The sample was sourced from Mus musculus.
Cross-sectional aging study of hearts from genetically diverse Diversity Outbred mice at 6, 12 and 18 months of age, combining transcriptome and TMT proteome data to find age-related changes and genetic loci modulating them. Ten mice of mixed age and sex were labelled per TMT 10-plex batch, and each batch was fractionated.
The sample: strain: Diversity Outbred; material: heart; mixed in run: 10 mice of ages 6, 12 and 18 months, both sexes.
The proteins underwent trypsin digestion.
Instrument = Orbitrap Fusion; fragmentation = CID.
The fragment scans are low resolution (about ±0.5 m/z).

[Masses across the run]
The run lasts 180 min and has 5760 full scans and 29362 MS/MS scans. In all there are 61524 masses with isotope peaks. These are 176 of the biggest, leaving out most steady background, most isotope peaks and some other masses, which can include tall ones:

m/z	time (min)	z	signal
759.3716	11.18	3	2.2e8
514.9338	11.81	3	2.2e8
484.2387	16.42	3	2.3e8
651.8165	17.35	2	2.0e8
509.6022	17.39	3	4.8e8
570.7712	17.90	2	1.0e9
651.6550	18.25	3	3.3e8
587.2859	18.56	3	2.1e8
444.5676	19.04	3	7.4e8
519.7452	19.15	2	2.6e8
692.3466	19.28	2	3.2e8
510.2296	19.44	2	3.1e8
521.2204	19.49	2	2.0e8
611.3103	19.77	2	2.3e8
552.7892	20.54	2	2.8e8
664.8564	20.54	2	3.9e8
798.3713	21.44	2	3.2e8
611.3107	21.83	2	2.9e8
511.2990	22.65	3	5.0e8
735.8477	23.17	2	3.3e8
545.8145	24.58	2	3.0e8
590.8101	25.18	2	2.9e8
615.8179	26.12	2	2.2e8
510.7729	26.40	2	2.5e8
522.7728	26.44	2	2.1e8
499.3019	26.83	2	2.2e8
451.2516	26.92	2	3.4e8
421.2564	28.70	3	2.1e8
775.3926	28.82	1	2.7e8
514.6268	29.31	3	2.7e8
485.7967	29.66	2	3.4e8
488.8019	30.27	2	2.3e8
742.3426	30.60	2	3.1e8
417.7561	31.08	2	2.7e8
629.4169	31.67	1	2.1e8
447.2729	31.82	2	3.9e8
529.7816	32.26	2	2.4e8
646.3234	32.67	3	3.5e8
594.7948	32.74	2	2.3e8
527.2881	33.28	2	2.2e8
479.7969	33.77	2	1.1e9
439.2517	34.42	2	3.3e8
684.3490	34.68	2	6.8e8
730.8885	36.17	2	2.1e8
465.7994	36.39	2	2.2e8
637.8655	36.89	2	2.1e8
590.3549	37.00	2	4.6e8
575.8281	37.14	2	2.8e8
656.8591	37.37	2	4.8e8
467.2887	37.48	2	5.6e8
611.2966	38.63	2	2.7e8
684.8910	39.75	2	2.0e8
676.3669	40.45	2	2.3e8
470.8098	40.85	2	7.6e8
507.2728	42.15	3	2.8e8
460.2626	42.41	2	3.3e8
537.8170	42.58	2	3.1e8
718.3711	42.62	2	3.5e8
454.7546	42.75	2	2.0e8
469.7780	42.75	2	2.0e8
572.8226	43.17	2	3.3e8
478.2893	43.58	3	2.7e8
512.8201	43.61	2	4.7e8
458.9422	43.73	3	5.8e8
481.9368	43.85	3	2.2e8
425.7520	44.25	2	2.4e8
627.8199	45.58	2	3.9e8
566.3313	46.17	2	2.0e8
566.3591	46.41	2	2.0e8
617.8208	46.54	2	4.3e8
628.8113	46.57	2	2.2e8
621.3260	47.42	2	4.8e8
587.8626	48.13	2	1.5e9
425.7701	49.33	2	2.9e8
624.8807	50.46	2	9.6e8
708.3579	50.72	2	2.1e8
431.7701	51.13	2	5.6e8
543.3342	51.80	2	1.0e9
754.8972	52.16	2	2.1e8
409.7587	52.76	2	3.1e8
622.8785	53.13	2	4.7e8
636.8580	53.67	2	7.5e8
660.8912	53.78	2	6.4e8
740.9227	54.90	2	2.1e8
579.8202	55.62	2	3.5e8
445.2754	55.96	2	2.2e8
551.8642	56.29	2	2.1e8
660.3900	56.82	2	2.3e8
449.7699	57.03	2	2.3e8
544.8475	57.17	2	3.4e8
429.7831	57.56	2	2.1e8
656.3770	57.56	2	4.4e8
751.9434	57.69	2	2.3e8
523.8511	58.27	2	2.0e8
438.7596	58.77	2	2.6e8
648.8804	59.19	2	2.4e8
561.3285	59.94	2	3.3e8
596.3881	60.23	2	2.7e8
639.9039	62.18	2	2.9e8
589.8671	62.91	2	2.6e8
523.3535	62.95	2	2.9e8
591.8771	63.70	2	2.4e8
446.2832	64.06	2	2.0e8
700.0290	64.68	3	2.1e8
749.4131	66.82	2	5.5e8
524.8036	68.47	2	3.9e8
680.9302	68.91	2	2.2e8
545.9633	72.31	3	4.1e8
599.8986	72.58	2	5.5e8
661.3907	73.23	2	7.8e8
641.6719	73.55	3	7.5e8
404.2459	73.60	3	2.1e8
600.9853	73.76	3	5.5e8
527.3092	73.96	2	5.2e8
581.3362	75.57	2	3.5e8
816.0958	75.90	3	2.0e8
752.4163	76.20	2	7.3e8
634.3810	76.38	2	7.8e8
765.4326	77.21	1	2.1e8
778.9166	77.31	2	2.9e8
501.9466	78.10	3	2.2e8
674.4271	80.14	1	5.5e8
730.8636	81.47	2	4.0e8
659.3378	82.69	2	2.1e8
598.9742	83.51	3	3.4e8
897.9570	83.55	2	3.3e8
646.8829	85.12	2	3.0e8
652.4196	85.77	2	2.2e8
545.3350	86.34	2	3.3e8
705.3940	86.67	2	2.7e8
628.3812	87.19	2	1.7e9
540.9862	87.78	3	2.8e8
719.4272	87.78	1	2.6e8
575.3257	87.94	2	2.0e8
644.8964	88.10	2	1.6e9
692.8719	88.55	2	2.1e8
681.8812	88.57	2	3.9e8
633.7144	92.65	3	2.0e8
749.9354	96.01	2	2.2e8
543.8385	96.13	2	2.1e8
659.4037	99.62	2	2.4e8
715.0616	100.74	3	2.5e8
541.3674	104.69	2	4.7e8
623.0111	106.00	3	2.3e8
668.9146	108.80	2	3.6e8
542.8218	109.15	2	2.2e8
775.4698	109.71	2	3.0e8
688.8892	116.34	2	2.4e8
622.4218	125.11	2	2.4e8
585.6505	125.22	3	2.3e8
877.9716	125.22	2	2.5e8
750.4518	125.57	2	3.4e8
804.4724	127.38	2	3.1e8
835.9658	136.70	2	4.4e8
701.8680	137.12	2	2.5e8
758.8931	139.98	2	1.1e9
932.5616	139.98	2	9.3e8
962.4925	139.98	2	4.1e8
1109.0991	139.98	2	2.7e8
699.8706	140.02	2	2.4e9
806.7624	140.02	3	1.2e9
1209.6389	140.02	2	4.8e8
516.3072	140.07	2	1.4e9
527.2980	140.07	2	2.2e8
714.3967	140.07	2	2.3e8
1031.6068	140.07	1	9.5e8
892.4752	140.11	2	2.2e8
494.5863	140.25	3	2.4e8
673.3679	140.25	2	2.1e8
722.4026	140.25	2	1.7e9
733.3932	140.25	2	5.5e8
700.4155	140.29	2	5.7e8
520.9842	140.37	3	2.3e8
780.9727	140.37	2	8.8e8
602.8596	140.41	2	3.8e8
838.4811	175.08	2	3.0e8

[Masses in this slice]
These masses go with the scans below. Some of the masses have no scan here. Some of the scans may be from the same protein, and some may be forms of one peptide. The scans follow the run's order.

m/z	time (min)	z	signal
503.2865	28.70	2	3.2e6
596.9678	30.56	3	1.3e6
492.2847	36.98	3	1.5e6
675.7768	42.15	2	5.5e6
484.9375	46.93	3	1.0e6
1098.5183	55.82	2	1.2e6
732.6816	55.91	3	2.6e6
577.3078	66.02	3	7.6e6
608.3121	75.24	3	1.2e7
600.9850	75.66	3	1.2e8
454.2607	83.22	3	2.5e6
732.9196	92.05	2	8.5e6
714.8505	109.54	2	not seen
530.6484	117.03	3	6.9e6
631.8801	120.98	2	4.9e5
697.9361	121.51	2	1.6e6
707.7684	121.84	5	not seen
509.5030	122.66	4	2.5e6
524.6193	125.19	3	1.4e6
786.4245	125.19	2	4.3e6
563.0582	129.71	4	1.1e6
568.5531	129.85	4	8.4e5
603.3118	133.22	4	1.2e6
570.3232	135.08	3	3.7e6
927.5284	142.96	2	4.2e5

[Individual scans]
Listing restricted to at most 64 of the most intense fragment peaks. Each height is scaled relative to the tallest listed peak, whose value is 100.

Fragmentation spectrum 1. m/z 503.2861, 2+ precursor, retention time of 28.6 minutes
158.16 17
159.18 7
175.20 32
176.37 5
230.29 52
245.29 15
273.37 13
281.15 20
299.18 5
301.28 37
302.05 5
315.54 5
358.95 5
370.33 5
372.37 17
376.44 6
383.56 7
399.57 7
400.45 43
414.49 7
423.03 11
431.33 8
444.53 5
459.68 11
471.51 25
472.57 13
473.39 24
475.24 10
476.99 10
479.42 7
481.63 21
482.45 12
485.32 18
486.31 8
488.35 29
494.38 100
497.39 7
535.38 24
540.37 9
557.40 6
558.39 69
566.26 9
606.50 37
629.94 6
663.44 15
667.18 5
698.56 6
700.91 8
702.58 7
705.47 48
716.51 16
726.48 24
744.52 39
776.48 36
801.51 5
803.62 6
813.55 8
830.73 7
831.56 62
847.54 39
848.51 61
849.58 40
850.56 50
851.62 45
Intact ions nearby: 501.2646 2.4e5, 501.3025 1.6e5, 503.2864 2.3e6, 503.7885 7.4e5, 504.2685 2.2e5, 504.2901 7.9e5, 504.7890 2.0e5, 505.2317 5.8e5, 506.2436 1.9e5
First choice: [TMT6plex]-AVASWSR [99%]
From: Endothelin-1 receptor (Ednra, Q61614) (or a close relative)
Marked peaks: 158.16 = y1-17, 175.20 = y1, 245.29 = y2-17, 273.37 = a1, 301.28 = b1, 372.37 = a2, 400.45 = b2, 431.33 = y3-17, 471.51 = b3, 494.38 = precursor-18^2, 535.38 = y4, 540.37 = b4-18, 558.39 = b4, 606.50 = y5, 705.47 = y6, 716.51 = a5, 726.48 = b5-18, 744.52 = b5, 803.62 = a6, 813.55 = b6-18, 831.56 = b6

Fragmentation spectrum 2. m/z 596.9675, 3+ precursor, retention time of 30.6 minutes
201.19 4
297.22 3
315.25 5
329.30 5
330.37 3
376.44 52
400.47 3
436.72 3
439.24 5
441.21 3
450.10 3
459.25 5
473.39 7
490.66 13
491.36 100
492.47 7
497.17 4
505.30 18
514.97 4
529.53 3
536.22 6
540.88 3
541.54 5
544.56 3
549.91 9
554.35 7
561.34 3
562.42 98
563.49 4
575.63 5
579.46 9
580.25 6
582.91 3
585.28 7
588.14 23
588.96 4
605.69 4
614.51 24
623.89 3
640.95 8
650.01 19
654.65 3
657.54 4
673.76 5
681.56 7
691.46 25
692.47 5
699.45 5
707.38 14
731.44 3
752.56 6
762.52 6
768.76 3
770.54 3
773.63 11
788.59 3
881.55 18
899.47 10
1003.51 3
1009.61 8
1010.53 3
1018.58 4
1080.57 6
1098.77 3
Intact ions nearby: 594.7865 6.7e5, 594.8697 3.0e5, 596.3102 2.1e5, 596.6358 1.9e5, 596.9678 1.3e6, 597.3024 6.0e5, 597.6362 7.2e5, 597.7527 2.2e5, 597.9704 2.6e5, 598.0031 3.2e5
First choice: ENALDRAEQAEADK[TMT6plex] [65%]; else ENAIDRAEQAEADK[TMT6plex] [35%]
These differ only by I and L, which have the same mass.
From: Tropomyosin alpha-1 chain (Tpm1, P58771) (or a close relative)
Marked peaks (top candidate): 297.22 = b3-18, 315.25 = b3, 376.44 = y1, 473.39 = y2-18, 491.36 = y2, 492.47 = y2 13C, 505.30 = b9-18^2, 549.91 = b10^2, 562.42 = y3, 563.49 = y3 13C, 614.51 = b11^2, 623.89 = y9^2, 650.01 = b12^2, 691.46 = y4, 692.47 = y4 13C, 699.45 = b6, 707.38 = b13^2, 762.52 = y5, 770.54 = b7, 773.63 = y12^2, 881.55 = b8-18, 899.47 = b8, 1009.61 = b9-18, 1080.57 = b10-18

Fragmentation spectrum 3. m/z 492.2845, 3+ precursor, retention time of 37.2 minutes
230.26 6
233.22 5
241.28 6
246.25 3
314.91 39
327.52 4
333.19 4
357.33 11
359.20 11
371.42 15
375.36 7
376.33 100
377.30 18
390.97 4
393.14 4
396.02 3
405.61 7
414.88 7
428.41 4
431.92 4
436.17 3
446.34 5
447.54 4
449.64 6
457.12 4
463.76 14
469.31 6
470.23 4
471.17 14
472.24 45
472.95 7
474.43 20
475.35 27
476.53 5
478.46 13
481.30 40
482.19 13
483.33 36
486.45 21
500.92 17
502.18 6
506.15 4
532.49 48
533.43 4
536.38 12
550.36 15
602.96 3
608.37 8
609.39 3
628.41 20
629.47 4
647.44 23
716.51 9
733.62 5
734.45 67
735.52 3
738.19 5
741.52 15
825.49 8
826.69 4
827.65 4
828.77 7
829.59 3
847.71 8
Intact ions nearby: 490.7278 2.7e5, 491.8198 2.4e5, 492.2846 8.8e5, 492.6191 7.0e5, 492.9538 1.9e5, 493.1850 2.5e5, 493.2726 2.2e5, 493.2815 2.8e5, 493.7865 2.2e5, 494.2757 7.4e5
First choice: [TMT6plex]-NHFISDGVK[TMT6plex] [99%]
From: Complement C3 (C3, P01027)
Marked peaks: 314.91 = b3^2, 371.42 = b4^2, 376.33 = y1, 377.30 = y1 13C, 414.88 = b5^2, 472.24 = b6^2, 475.35 = y2, 476.53 = y2 13C, 481.30 = b2, 482.19 = b2 13C, 486.45 = precursor-18^3, 500.92 = b7^2, 532.49 = y3, 533.43 = y3 13C, 550.36 = b8^2, 628.41 = b3, 647.44 = y4, 734.45 = y5, 735.52 = y5 13C, 741.52 = b4

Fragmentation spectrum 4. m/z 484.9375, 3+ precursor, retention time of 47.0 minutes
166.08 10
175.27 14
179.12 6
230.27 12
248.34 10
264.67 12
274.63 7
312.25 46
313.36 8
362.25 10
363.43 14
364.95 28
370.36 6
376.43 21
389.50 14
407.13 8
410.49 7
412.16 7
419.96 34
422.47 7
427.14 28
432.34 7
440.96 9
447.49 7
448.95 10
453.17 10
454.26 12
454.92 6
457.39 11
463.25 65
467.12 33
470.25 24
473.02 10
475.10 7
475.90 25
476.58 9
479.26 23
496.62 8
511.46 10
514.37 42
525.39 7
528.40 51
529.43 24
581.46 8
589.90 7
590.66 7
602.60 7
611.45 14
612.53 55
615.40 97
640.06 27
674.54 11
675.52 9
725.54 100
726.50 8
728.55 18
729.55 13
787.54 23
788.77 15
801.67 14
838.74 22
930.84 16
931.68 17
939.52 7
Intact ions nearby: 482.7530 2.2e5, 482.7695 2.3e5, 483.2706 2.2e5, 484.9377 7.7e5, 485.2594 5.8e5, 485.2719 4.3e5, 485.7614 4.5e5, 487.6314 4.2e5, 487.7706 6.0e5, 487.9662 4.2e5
First choice: [TMT6plex]-EPVGILTSN[Deamidated]HR [98%]
From: Carnitine O-acetyltransferase (Crat, P47934)
Marked peaks: 175.27 = y1, 312.25 = y2, 363.43 = b5^2, 364.95 = y6^2, 419.96 = b6^2, 440.96 = y8-18^2, 479.26 = precursor-18^3, 514.37 = y4, 612.53 = b4, 615.40 = y5, 640.06 = b10^2, 725.54 = b5, 726.50 = b5 13C, 728.55 = y6, 838.74 = b6

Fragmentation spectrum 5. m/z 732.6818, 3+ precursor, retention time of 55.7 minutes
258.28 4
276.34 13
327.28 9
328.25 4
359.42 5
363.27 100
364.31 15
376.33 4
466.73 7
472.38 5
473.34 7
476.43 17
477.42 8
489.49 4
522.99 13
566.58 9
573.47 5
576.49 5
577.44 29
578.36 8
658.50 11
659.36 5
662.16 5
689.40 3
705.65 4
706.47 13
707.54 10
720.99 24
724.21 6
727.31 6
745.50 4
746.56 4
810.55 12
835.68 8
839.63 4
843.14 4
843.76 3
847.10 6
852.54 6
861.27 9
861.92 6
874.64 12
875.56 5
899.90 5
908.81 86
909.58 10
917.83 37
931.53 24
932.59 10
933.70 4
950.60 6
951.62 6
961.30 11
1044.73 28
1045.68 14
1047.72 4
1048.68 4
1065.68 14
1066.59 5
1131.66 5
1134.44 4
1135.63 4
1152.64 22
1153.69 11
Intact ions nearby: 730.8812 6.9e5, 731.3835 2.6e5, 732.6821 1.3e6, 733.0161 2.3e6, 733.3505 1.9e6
First choice: [TMT6plex]-ELGESEGLSDDEETISTR [99%]
From: Isoform Mu7 of Ankyrin-1 (Ank1, Q02357-7)
Marked peaks: 258.28 = y2-18, 276.34 = y2, 359.42 = b1, 363.27 = y3, 364.31 = y3 13C, 472.38 = b2, 476.43 = y4, 522.99 = b8^2, 566.58 = b9^2, 577.44 = y5, 578.36 = y5 13C, 658.50 = b4, 659.36 = b4 13C, 662.16 = y12^2, 706.47 = y6, 745.50 = b5, 810.55 = b13^2, 835.68 = y7, 861.27 = b14^2, 874.64 = b6, 875.56 = b6 13C, 908.81 = b15-18^2, 917.83 = b15^2, 931.53 = b7, 950.60 = y8, 961.30 = b16^2, 1044.73 = b8, 1045.68 = b8 13C, 1065.68 = y9, 1066.59 = y9 13C, 1131.66 = b9, 1152.64 = y10, 1153.69 = y10 13C

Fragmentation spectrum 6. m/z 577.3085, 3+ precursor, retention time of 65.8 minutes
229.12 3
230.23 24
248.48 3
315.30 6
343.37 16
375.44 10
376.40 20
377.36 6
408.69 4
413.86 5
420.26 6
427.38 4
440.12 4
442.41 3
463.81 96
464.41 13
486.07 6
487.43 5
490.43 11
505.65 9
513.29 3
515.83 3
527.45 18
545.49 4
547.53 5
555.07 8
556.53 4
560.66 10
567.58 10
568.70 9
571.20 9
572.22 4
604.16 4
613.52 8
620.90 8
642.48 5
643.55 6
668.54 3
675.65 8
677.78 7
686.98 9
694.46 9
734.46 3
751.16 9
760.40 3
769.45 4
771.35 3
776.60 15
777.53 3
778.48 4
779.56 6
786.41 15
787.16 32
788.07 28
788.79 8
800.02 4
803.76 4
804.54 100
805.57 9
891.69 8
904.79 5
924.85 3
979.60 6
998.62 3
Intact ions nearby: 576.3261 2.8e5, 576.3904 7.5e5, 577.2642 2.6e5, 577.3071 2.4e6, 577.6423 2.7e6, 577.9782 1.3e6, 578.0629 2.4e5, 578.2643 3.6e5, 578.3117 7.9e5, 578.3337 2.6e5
First choice: [TMT6plex]-LFGQESGPSAEK[TMT6plex] and a sodium ion in place of a proton (+21.982 Da), position not fixed by the fragments [90%]
From: FUN14 domain-containing protein 2 (Fundc2, Q9D6K8)
Marked peaks: 315.30 = a1, 343.37 = b1, 376.40 = y1, 377.36 = y1 13C, 420.26 = y6^2, 463.81 = y7^2, 490.43 = b2, 527.45 = y2, 547.53 = b3, 620.90 = y10^2, 675.65 = b4, 694.46 = y11^2, 804.54 = b5, 805.57 = b5 13C, 891.69 = b6

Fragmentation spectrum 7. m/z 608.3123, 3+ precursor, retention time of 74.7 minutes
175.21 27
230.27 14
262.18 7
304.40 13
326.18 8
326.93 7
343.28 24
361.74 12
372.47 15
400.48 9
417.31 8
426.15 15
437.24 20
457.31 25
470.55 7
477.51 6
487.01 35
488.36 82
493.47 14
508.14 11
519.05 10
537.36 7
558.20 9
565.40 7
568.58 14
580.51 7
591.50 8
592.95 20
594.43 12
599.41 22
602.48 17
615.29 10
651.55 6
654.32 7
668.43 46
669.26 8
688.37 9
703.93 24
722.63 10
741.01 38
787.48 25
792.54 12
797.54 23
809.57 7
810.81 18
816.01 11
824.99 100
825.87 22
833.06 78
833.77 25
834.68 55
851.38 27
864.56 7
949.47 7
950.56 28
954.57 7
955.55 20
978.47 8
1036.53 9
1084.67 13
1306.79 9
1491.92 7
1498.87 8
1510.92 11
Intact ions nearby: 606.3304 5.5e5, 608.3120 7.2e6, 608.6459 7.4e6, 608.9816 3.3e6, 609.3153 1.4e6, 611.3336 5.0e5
First choice: [TMT6plex]-IGGHGAEYVAEALER with a sodium ion in place of a proton (+21.982 Da); the site is not settled [90%]
From: a variant or close relative of Hemoglobin subunit alpha (Hba, P01942)
Marked peaks: 175.21 = y1, 326.18 = b5^2, 343.28 = b1, 361.74 = b6^2, 417.31 = y3, 437.24 = b7^2, 457.31 = b3, 488.36 = y4, 519.05 = b8^2, 568.58 = b9^2, 594.43 = b4, 599.41 = y5-18, 602.48 = precursor-18^3, 615.29 = y11^2, 651.55 = b5, 668.43 = b11^2, 688.37 = y6, 703.93 = b12^2, 741.01 = y14^2, 787.48 = y7, 816.01 = b14-18^2, 824.99 = b14^2, 950.56 = y8, 1036.53 = b8

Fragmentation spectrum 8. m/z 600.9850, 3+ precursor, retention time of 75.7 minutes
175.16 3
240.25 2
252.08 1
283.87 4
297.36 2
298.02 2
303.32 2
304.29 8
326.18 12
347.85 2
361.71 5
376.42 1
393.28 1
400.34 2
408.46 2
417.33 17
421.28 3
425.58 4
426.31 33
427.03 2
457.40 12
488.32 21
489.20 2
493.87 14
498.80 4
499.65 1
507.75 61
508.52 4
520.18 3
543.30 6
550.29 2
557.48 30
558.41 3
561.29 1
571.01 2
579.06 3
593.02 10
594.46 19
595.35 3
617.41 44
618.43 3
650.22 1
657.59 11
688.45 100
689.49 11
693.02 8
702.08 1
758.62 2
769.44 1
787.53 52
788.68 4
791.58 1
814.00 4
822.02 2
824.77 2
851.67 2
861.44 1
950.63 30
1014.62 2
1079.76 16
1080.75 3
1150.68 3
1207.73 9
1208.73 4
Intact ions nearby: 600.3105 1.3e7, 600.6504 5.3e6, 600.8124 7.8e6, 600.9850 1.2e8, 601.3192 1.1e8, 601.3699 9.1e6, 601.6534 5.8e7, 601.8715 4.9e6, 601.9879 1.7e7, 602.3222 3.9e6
Relative to scan 7, the neutral mass is about 21.98 Da lighter. The peaks in common include scan 7's b5^2, b6^2, y1, y3, y4, y6, y7 and y8. Shifted by that mass, divided by the ion's charge: scan 7's b7^2 to 426.31, b8 to 1014.62, b8^2 to 507.75, b9^2 to 557.48, b11^2 to 657.59.
First choice: [TMT6plex]-IGGHGAEYVAEALER [99%]
From: a variant or close relative of Hemoglobin subunit alpha (Hba, P01942)
Marked peaks: 175.16 = y1, 304.29 = y2, 326.18 = b5^2, 361.71 = b6^2, 417.33 = y3, 426.31 = b7^2, 457.40 = b3, 488.32 = y4, 489.20 = y4 13C, 507.75 = b8^2, 557.48 = b9^2, 593.02 = b10^2, 594.46 = b4, 595.35 = b4 13C, 617.41 = y5, 618.43 = y5 13C, 657.59 = b11^2, 688.45 = y6, 689.49 = y6 13C, 787.53 = y7, 788.68 = y7 13C, 814.00 = b14^2, 950.63 = y8, 1014.62 = b8, 1079.76 = y9, 1080.75 = y9 13C, 1150.68 = y10, 1207.73 = y11, 1208.73 = y11 13C

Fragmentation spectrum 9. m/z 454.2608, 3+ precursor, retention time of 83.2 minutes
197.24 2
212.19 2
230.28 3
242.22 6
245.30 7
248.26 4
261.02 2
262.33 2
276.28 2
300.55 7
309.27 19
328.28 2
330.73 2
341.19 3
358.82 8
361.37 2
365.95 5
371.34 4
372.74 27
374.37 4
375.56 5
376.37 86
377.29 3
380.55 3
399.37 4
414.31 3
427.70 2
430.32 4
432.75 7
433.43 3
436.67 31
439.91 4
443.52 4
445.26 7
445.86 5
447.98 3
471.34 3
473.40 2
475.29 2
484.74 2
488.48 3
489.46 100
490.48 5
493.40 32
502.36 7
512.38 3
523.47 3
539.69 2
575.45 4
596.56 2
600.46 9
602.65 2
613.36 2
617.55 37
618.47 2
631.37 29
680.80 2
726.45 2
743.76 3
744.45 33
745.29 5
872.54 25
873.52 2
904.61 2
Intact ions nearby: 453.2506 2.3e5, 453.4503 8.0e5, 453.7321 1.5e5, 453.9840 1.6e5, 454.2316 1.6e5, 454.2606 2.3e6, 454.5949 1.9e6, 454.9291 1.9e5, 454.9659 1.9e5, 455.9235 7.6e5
First choice: MEIQEIQLK[TMT6plex] [65%]; else MELQEIQLK[TMT6plex] [35%]
These differ only by I and L, which have the same mass.
From: Tropomyosin alpha-1 chain (Tpm1, P58771) (or a close relative)
Marked peaks (top candidate): 309.27 = y3^2, 365.95 = y4^2, 372.74 = b6^2, 374.37 = b3, 376.37 = y1, 377.29 = y1 13C, 430.32 = y5^2, 436.67 = b7^2, 489.46 = y2, 490.48 = y2 13C, 493.40 = b8^2, 502.36 = b4, 600.46 = y3-17, 613.36 = b5-18, 617.55 = y3, 618.47 = y3 13C, 631.37 = b5, 744.45 = b6, 745.29 = b6 13C, 872.54 = b7, 873.52 = b7 13C

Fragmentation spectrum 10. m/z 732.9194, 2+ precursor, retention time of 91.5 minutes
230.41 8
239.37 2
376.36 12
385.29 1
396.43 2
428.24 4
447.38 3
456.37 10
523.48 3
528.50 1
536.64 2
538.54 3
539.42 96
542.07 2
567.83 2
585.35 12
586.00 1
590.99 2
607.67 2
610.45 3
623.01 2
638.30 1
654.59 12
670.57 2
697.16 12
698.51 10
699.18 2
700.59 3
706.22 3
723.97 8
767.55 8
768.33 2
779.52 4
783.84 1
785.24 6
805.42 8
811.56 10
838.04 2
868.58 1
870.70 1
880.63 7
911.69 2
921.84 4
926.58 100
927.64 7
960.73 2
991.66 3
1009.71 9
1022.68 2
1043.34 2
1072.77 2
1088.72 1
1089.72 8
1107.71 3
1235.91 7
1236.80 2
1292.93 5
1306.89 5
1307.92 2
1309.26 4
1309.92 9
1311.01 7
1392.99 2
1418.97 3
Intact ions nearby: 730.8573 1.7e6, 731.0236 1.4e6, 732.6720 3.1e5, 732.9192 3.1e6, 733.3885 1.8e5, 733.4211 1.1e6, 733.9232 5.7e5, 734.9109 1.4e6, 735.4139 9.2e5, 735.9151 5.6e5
First choice: [TMT6plex]-PEELIDYK[TMT6plex] [99%]
From: Nucleoside diphosphate kinase B (Nme2, Q01768)
Marked peaks: 376.36 = y1, 428.24 = a2, 456.37 = b2, 539.42 = y2, 585.35 = b3, 654.59 = y3, 698.51 = b4, 723.97 = precursor-18^2, 767.55 = y4, 811.56 = b5, 880.63 = y5, 926.58 = b6, 927.64 = b6 13C, 991.66 = y6-18, 1009.71 = y6, 1089.72 = b7

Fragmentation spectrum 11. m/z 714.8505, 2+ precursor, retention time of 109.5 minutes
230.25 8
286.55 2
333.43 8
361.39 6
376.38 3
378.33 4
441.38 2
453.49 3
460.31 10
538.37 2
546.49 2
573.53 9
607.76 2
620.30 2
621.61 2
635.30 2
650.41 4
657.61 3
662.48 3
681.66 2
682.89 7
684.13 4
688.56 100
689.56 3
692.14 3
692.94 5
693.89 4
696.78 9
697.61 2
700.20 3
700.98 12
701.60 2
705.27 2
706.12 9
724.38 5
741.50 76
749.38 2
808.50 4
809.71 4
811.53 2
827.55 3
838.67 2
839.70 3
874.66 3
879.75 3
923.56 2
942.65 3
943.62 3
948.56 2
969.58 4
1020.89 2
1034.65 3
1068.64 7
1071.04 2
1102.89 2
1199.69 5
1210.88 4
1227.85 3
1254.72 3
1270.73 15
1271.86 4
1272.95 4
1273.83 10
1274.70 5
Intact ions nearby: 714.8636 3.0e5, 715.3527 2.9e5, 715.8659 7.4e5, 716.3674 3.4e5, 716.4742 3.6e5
First choice: [TMT6plex]-MVLDWC[Carbamidomethyl]YGR [99%]
From: NLR family member X1 (Nlrx1, Q3TL44)
Marked peaks: 333.43 = a1, 361.39 = b1, 378.33 = y3-17, 460.31 = b2, 538.37 = y4-17, 573.53 = b3, 688.56 = b4, 689.56 = b4 13C, 706.12 = precursor-18^2, 724.38 = y5-17, 741.50 = y5, 874.66 = b5, 969.58 = y7, 1034.65 = b6, 1068.64 = y8, 1254.72 = b8

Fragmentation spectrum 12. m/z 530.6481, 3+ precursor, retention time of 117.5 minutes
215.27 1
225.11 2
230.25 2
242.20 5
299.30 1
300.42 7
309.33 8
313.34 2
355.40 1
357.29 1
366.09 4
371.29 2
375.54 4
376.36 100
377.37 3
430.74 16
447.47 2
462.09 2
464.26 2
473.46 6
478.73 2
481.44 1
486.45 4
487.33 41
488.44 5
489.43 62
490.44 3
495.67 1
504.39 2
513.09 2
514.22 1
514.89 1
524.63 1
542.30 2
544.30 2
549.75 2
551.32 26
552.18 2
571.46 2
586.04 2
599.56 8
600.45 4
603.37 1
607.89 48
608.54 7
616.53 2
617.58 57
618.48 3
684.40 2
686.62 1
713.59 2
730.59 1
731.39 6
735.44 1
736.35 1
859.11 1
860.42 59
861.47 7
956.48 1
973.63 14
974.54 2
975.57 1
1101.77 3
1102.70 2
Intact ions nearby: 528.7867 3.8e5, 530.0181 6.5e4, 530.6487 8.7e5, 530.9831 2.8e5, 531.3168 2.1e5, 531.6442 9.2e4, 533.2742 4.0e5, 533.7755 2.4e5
First choice: [TMT6plex]-MEIQEIQLK[TMT6plex] [60%]; else [TMT6plex]-MELQEIQLK[TMT6plex] [40%]
These differ only by I and L, which have the same mass.
From: Tropomyosin alpha-1 chain (Tpm1, P58771) (or a close relative)
Marked peaks (top candidate): 309.33 = y3^2, 376.36 = y1, 377.37 = y1 13C, 430.74 = b5^2 or y5^2, 487.33 = b6^2, 489.43 = y2, 551.32 = b7^2 or y7^2, 607.89 = b8^2, 617.58 = y3, 618.48 = y3 13C, 731.39 = b4, 860.42 = b5, 861.47 = b5 13C, 973.63 = b6, 974.54 = b6 13C, 1101.77 = b7, 1102.70 = b7 13C

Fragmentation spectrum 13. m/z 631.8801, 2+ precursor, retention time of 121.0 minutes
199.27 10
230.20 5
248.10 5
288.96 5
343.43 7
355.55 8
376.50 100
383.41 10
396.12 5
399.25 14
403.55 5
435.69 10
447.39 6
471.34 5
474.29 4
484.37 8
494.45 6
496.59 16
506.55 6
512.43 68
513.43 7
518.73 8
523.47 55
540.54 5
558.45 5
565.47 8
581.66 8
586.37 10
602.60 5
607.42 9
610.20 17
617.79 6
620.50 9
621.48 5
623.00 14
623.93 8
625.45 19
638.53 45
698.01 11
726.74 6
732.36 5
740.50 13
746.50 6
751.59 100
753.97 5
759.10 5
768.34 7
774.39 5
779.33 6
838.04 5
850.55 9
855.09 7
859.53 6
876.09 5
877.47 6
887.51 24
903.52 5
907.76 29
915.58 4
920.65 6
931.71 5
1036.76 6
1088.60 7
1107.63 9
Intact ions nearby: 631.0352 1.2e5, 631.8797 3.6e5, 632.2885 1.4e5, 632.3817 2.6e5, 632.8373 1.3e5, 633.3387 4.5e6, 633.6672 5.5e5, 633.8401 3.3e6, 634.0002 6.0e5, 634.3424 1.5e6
First choice: LIEGVLDFK[TMT6plex] [99%]
From: Carnitine O-acetyltransferase (Crat, P47934)
Marked peaks: 199.27 = a2, 376.50 = y1 or y4^2, 494.45 = b5-18, 506.55 = y2-17, 512.43 = b5, 513.43 = b5 13C, 523.47 = y2, 607.42 = b6-18, 620.50 = y3-18, 623.00 = precursor-18^2, 625.45 = b6, 638.53 = y3, 740.50 = b7, 751.59 = y4, 850.55 = y5, 887.51 = b8, 907.76 = y6, 1036.76 = y7

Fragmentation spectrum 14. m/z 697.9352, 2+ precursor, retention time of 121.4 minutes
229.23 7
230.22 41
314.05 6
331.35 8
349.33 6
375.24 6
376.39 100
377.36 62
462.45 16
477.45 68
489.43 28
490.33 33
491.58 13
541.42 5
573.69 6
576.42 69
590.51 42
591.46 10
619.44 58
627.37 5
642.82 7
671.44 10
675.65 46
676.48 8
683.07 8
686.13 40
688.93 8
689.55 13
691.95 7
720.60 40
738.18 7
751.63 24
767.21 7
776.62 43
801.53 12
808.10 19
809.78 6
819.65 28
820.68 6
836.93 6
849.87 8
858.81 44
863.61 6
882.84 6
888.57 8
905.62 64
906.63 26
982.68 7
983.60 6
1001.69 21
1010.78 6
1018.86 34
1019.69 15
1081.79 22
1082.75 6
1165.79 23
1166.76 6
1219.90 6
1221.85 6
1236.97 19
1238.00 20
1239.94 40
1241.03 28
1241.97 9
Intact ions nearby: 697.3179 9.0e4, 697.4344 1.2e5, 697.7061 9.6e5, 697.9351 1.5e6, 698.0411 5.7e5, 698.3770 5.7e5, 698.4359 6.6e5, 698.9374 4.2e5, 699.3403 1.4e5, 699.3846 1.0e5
First choice: [TMT6plex]-FIETVSLK[TMT6plex] [99%]
From: Transmembrane protein 47 (Tmem47, Q9JJG6)
Marked peaks: 349.33 = a1, 376.39 = y1, 462.45 = a2, 489.43 = y2, 490.33 = b2, 576.42 = y3, 619.44 = b3, 675.65 = y4, 676.48 = y4 13C, 688.93 = precursor-18^2, 720.60 = b4, 776.62 = y5, 801.53 = b5-18, 819.65 = b5, 820.68 = b5 13C, 905.62 = y6, 906.63 = b6, 1001.69 = b7-18 or y7-17, 1018.86 = y7

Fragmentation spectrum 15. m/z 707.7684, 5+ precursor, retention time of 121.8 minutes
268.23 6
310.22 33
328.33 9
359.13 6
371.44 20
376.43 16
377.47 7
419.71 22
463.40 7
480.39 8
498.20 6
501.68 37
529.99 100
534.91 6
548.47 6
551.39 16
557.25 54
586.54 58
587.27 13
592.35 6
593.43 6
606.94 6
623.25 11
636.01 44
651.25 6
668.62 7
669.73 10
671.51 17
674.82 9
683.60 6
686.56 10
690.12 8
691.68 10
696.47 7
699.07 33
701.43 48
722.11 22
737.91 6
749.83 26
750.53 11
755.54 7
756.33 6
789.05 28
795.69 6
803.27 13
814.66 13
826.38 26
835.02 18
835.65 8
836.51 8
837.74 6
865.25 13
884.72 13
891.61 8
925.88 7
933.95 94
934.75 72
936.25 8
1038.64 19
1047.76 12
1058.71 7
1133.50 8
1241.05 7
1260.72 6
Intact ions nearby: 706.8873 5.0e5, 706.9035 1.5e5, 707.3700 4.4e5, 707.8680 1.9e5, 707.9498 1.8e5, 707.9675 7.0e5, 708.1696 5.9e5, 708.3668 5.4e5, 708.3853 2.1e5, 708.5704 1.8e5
First choice: [TMT6plex]-LGTAEIEDAM[Oxidation]ADHPAVPETAVIGYPHDIK[TMT6plex] [98%]
From: Acetyl-coenzyme A synthetase 2-like, mitochondrial (Acss1, Q99NB1)
Marked peaks: 371.44 = y4^2, 376.43 = y1, 501.68 = y6^2 or b3, 529.99 = y7^2 or b8^2, 586.54 = y8^2 or y3-18, 636.01 = y9^2, 671.51 = y10^2, 683.60 = b5-18, 701.43 = b5, 722.11 = y11^2, 814.66 = b6, 835.02 = y13^2, 865.25 = y22^3, 884.72 = b15^2 or y14^2, 933.95 = b16^2, 1133.50 = b20^2

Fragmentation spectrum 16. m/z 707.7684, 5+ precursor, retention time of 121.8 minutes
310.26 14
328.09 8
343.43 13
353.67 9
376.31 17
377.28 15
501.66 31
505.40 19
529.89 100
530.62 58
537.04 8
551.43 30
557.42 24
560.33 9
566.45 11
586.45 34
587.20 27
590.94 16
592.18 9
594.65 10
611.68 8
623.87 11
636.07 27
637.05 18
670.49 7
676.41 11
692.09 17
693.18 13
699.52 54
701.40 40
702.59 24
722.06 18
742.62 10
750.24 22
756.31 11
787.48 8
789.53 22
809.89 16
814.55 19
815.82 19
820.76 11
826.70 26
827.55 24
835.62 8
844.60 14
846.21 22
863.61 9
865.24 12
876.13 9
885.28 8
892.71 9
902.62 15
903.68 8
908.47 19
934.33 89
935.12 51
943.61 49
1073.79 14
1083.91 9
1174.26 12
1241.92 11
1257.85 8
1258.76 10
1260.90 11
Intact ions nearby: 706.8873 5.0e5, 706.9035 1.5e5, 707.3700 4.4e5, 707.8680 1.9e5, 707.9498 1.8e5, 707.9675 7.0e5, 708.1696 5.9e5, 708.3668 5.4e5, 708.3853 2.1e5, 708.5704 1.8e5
Same precursor as scan 15 and at about the same time. The peaks in common include that scan's b5, b6, b16^2, y1, y9^2 and y11^2.
First choice: [TMT6plex]-LGTAEIEDAM[Oxidation]ADHPAVPETAVIGYPHDIK[TMT6plex] [90%]
From: Acetyl-coenzyme A synthetase 2-like, mitochondrial (Acss1, Q99NB1)
Marked peaks: 343.43 = b1, 376.31 = y1, 501.66 = y6^2 or b3, 529.89 = y7^2 or b8^2, 586.45 = y8^2 or y3-18, 636.07 = y9^2, 692.09 = y17^3, 701.40 = b5, 722.06 = y11^2, 814.55 = b6, 934.33 = b16^2, 943.61 = b7, 1258.76 = b10-18 or b23-18^2

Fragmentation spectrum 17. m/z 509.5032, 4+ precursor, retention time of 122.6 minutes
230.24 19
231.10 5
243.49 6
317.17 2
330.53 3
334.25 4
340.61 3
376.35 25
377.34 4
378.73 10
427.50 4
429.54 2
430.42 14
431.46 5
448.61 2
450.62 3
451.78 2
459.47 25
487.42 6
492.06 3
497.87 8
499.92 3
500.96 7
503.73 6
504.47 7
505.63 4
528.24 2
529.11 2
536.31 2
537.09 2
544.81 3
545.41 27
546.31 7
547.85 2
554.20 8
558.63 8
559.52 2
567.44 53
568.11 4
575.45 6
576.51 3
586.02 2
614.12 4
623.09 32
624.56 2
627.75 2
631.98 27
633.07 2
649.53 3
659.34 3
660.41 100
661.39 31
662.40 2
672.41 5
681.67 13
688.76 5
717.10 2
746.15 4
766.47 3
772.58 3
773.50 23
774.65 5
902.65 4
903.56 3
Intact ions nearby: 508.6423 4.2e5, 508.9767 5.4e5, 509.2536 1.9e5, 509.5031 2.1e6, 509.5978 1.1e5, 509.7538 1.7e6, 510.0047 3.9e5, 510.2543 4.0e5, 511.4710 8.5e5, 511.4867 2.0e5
First choice: [TMT6plex]-SIDDLEDELYAQK[TMT6plex] with a calcium ion in place of two protons (+37.947 Da) (unlocalised) [90%]
From: Tropomyosin alpha-1 chain (Tpm1, P58771)
Marked peaks: 376.35 = y1, 377.34 = y1 13C, 430.42 = b2, 431.46 = b2 13C, 487.42 = y2-17, 504.47 = y2, 545.41 = b3, 546.31 = b3 13C, 567.44 = y7^2, 575.45 = y3, 576.51 = y3 13C, 623.09 = y8-18^2, 631.98 = y8^2, 660.41 = b4, 661.39 = b4 13C, 773.50 = b5, 774.65 = b5 13C, 902.65 = b6, 903.56 = b6 13C

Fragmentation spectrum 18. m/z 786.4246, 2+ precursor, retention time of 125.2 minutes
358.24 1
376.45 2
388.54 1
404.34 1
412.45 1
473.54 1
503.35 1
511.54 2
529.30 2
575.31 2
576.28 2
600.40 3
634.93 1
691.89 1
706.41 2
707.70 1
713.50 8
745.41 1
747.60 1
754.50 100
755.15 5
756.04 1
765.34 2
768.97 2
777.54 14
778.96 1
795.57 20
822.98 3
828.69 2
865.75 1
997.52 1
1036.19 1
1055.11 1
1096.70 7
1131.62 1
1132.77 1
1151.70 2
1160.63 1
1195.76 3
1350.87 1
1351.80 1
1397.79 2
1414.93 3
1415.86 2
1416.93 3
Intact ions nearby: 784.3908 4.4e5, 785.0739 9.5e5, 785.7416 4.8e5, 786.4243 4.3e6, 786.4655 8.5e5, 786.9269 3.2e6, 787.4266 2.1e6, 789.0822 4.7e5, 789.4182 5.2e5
First choice: [TMT6plex]-M[Oxidation]VVSDFQVFVR [99%]
From: Monoglyceride lipase (Mgll, O35678)
Marked peaks: 575.31 = b3, 795.57 = y6, 1096.70 = y9, 1151.70 = b8, 1195.76 = y10, 1397.79 = b10

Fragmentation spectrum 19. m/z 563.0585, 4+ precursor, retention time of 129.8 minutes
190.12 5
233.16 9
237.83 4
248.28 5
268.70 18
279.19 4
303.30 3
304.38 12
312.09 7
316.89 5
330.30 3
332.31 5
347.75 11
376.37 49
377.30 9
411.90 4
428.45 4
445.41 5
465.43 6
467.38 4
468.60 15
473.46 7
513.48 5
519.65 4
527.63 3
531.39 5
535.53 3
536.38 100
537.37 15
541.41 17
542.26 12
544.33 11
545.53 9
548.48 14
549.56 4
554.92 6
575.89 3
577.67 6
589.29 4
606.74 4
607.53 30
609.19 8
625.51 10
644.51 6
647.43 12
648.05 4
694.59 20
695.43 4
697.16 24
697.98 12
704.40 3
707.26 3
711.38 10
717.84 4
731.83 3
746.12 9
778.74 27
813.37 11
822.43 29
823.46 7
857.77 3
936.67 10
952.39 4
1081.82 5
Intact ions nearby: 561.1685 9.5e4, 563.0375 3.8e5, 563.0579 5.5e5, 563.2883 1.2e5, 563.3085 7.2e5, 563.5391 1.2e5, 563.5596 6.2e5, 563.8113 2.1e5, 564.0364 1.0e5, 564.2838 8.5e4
First choice: [TMT6plex]-GFGHIGIAVPDVYSAC[Carbamidomethyl]K[TMT6plex] [90%]
From: Lactoylglutathione lyase (Glo1, Q9CPU0)
Marked peaks: 268.70 = y2^2, 304.38 = y3^2, 347.75 = y4^2, 376.37 = y1, 377.30 = y1 13C, 473.46 = b3-18, 536.38 = y2, 537.37 = y2 13C, 541.41 = b9^2, 607.53 = y3, 625.51 = y9-18^2, 647.43 = b11^2, 694.59 = y4, 695.43 = y4 13C, 697.16 = b12^2, 746.12 = y12-18^2, 778.74 = b13^2, 822.43 = b14^2, 1081.82 = b9

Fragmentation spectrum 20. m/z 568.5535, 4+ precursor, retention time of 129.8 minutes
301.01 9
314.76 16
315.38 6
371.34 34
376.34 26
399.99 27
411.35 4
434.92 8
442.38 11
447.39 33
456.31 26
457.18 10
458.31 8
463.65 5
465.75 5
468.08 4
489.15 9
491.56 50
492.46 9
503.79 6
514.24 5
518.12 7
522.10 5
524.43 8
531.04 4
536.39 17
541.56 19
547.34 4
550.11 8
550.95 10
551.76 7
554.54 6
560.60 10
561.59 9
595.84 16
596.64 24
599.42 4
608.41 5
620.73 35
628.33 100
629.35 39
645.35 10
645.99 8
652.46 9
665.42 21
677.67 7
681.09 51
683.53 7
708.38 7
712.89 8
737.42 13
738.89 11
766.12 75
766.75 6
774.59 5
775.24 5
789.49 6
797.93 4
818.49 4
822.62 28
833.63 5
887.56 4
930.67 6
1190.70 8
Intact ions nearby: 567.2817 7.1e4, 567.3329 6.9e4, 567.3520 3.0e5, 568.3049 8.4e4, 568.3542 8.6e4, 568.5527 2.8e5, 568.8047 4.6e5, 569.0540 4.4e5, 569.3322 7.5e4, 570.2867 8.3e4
Compared with scan 19, this peptide measures about 21.98 Da heavier. Shared peaks include that scan's b9^2, y1 and y2. Moved by the same mass, divided by the ion's charge: scan 19's b13^2 to 789.49.
First choice: [TMT6plex]-GFGHIGIAVPDVYSAC[Carbamidomethyl]K[TMT6plex] plus a sodium ion in place of a proton (+21.982 Da), site not determined [90%]
From: Lactoylglutathione lyase (Glo1, Q9CPU0)
Marked peaks: 314.76 = b4^2, 371.34 = b5^2, 376.34 = y1, 399.99 = b6^2, 456.31 = b7^2, 491.56 = b3 or b8^2, 536.39 = y2, 541.56 = b9^2, 547.34 = y7^2, 595.84 = y8^2, 628.33 = b4, 629.35 = b4 13C, 645.35 = y9^2, 681.09 = y10^2, 737.42 = y11^2, 766.12 = y12^2, 789.49 = b13^2, 822.62 = y13^2, 1190.70 = y8

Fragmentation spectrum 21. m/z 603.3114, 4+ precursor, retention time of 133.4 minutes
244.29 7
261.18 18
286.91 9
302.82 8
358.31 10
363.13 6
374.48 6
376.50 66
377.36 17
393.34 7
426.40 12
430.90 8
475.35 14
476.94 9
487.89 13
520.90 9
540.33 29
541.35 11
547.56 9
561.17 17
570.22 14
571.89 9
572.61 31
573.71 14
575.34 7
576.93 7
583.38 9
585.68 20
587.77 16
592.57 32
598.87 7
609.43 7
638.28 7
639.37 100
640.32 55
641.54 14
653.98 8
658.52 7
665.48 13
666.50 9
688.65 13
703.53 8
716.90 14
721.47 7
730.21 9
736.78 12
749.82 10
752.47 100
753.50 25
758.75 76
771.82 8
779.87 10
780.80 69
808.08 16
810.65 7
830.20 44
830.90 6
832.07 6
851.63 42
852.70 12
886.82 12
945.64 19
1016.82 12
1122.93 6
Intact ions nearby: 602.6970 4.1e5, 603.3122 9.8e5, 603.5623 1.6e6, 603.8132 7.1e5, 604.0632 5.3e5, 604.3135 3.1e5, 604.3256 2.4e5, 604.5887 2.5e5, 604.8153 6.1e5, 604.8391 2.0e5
First choice: [TMT6plex]-YM[Oxidation]VLVPSQLYTETPEK[TMT6plex] with a calcium ion in place of two protons (+37.947 Da); the site is not settled [90%]
From: Murinoglobulin-1 (Mug1, P28665) (or a close relative)
Marked peaks: 358.31 = y1-18, 376.50 = y1, 377.36 = y1 13C, 393.34 = b1, 540.33 = b2, 541.35 = b2 13C, 598.87 = precursor-18^4, 639.37 = b3, 640.32 = y3, 688.65 = y9^2, 752.47 = b4, 753.50 = b4 13C, 780.80 = y11^2, 830.20 = y12^2, 851.63 = b5, 852.70 = b5 13C, 886.82 = y13^2

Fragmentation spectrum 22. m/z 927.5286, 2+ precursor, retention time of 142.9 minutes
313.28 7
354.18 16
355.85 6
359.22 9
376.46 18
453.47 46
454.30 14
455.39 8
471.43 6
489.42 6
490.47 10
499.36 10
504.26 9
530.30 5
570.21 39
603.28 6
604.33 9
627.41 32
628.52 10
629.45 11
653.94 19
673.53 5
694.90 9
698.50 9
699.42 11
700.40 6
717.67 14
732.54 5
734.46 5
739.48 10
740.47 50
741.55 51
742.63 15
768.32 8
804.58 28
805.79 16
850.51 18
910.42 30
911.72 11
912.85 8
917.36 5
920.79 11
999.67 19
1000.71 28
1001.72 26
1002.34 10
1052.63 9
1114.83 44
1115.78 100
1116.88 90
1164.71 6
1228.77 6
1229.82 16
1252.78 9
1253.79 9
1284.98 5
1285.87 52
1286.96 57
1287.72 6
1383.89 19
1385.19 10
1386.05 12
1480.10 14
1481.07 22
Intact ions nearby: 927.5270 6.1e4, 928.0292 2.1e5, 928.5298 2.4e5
First choice: none found

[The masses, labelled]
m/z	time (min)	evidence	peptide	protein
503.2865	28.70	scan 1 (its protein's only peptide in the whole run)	[TMT6plex]-AVASWSR	Ednra (or a close relative) (rests on one peptide)
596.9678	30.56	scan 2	ENALDRAEQAEADK[TMT6plex] (I or L uncertain)	Tpm1 (or a close relative)
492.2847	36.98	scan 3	[TMT6plex]-NHFISDGVK[TMT6plex]	C3
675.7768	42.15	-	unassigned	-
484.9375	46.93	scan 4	[TMT6plex]-EPVGILTSN[Deamidated]HR	Crat
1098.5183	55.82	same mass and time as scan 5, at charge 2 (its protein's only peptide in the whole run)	[TMT6plex]-ELGESEGLSDDEETISTR	Ank1 (rests on one peptide)
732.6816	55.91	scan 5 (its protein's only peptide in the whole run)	[TMT6plex]-ELGESEGLSDDEETISTR	Ank1 (rests on one peptide)
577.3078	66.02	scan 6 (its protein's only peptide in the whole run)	[TMT6plex]-LFGQESGPSAEK[TMT6plex] and a sodium ion in place of a proton (+21.982 Da), position not fixed by the fragments	Fundc2 (rests on one peptide)
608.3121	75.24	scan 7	[TMT6plex]-IGGHGAEYVAEALER with a sodium ion in place of a proton (+21.982 Da) (unlocalised)	a variant or close relative of Hba
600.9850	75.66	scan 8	[TMT6plex]-IGGHGAEYVAEALER	a variant or close relative of Hba
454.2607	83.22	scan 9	MEIQEIQLK[TMT6plex] (I or L uncertain)	Tpm1 (or a close relative)
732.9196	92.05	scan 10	[TMT6plex]-PEELIDYK[TMT6plex]	Nme2
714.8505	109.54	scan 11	[TMT6plex]-MVLDWC[Carbamidomethyl]YGR	Nlrx1
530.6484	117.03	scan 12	[TMT6plex]-MEIQEIQLK[TMT6plex] (I or L uncertain)	Tpm1 (or a close relative)
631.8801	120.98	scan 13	LIEGVLDFK[TMT6plex]	Crat
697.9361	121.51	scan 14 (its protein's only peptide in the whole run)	[TMT6plex]-FIETVSLK[TMT6plex]	Tmem47 (rests on one peptide)
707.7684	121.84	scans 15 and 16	[TMT6plex]-LGTAEIEDAM[Oxidation]ADHPAVPETAVIGYPHDIK[TMT6plex]	Acss1
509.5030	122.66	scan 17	[TMT6plex]-SIDDLEDELYAQK[TMT6plex], carrying a calcium ion in place of two protons (+37.947 Da) at an undetermined site	Tpm1
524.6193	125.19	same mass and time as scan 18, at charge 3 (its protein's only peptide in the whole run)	[TMT6plex]-M[Oxidation]VVSDFQVFVR	Mgll (rests on one peptide)
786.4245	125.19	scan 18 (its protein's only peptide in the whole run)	[TMT6plex]-M[Oxidation]VVSDFQVFVR	Mgll (rests on one peptide)
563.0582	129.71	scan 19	[TMT6plex]-GFGHIGIAVPDVYSAC[Carbamidomethyl]K[TMT6plex]	Glo1
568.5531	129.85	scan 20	[TMT6plex]-GFGHIGIAVPDVYSAC[Carbamidomethyl]K[TMT6plex] + a sodium ion in place of a proton (+21.982 Da) (site open)	Glo1
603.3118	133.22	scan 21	[TMT6plex]-YM[Oxidation]VLVPSQLYTETPEK[TMT6plex] with a calcium ion in place of two protons (+37.947 Da); the site is not settled	Mug1 (or a close relative)
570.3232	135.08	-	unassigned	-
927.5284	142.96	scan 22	unassigned	-

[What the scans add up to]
- Scans 2, 9, 12 and 17: 3 peptides of Tropomyosin alpha-1 chain (Tpm1, P58771). These scans cover residues 16-29, 141-149 and 252-264 of its 284 residues. 2 of the peptides could also come from a close relative.
- Scans 4 and 13: 2 peptides of Carnitine O-acetyltransferase (Crat, P47934). These scans cover residues 142-150 and 246-256 of its 626 residues.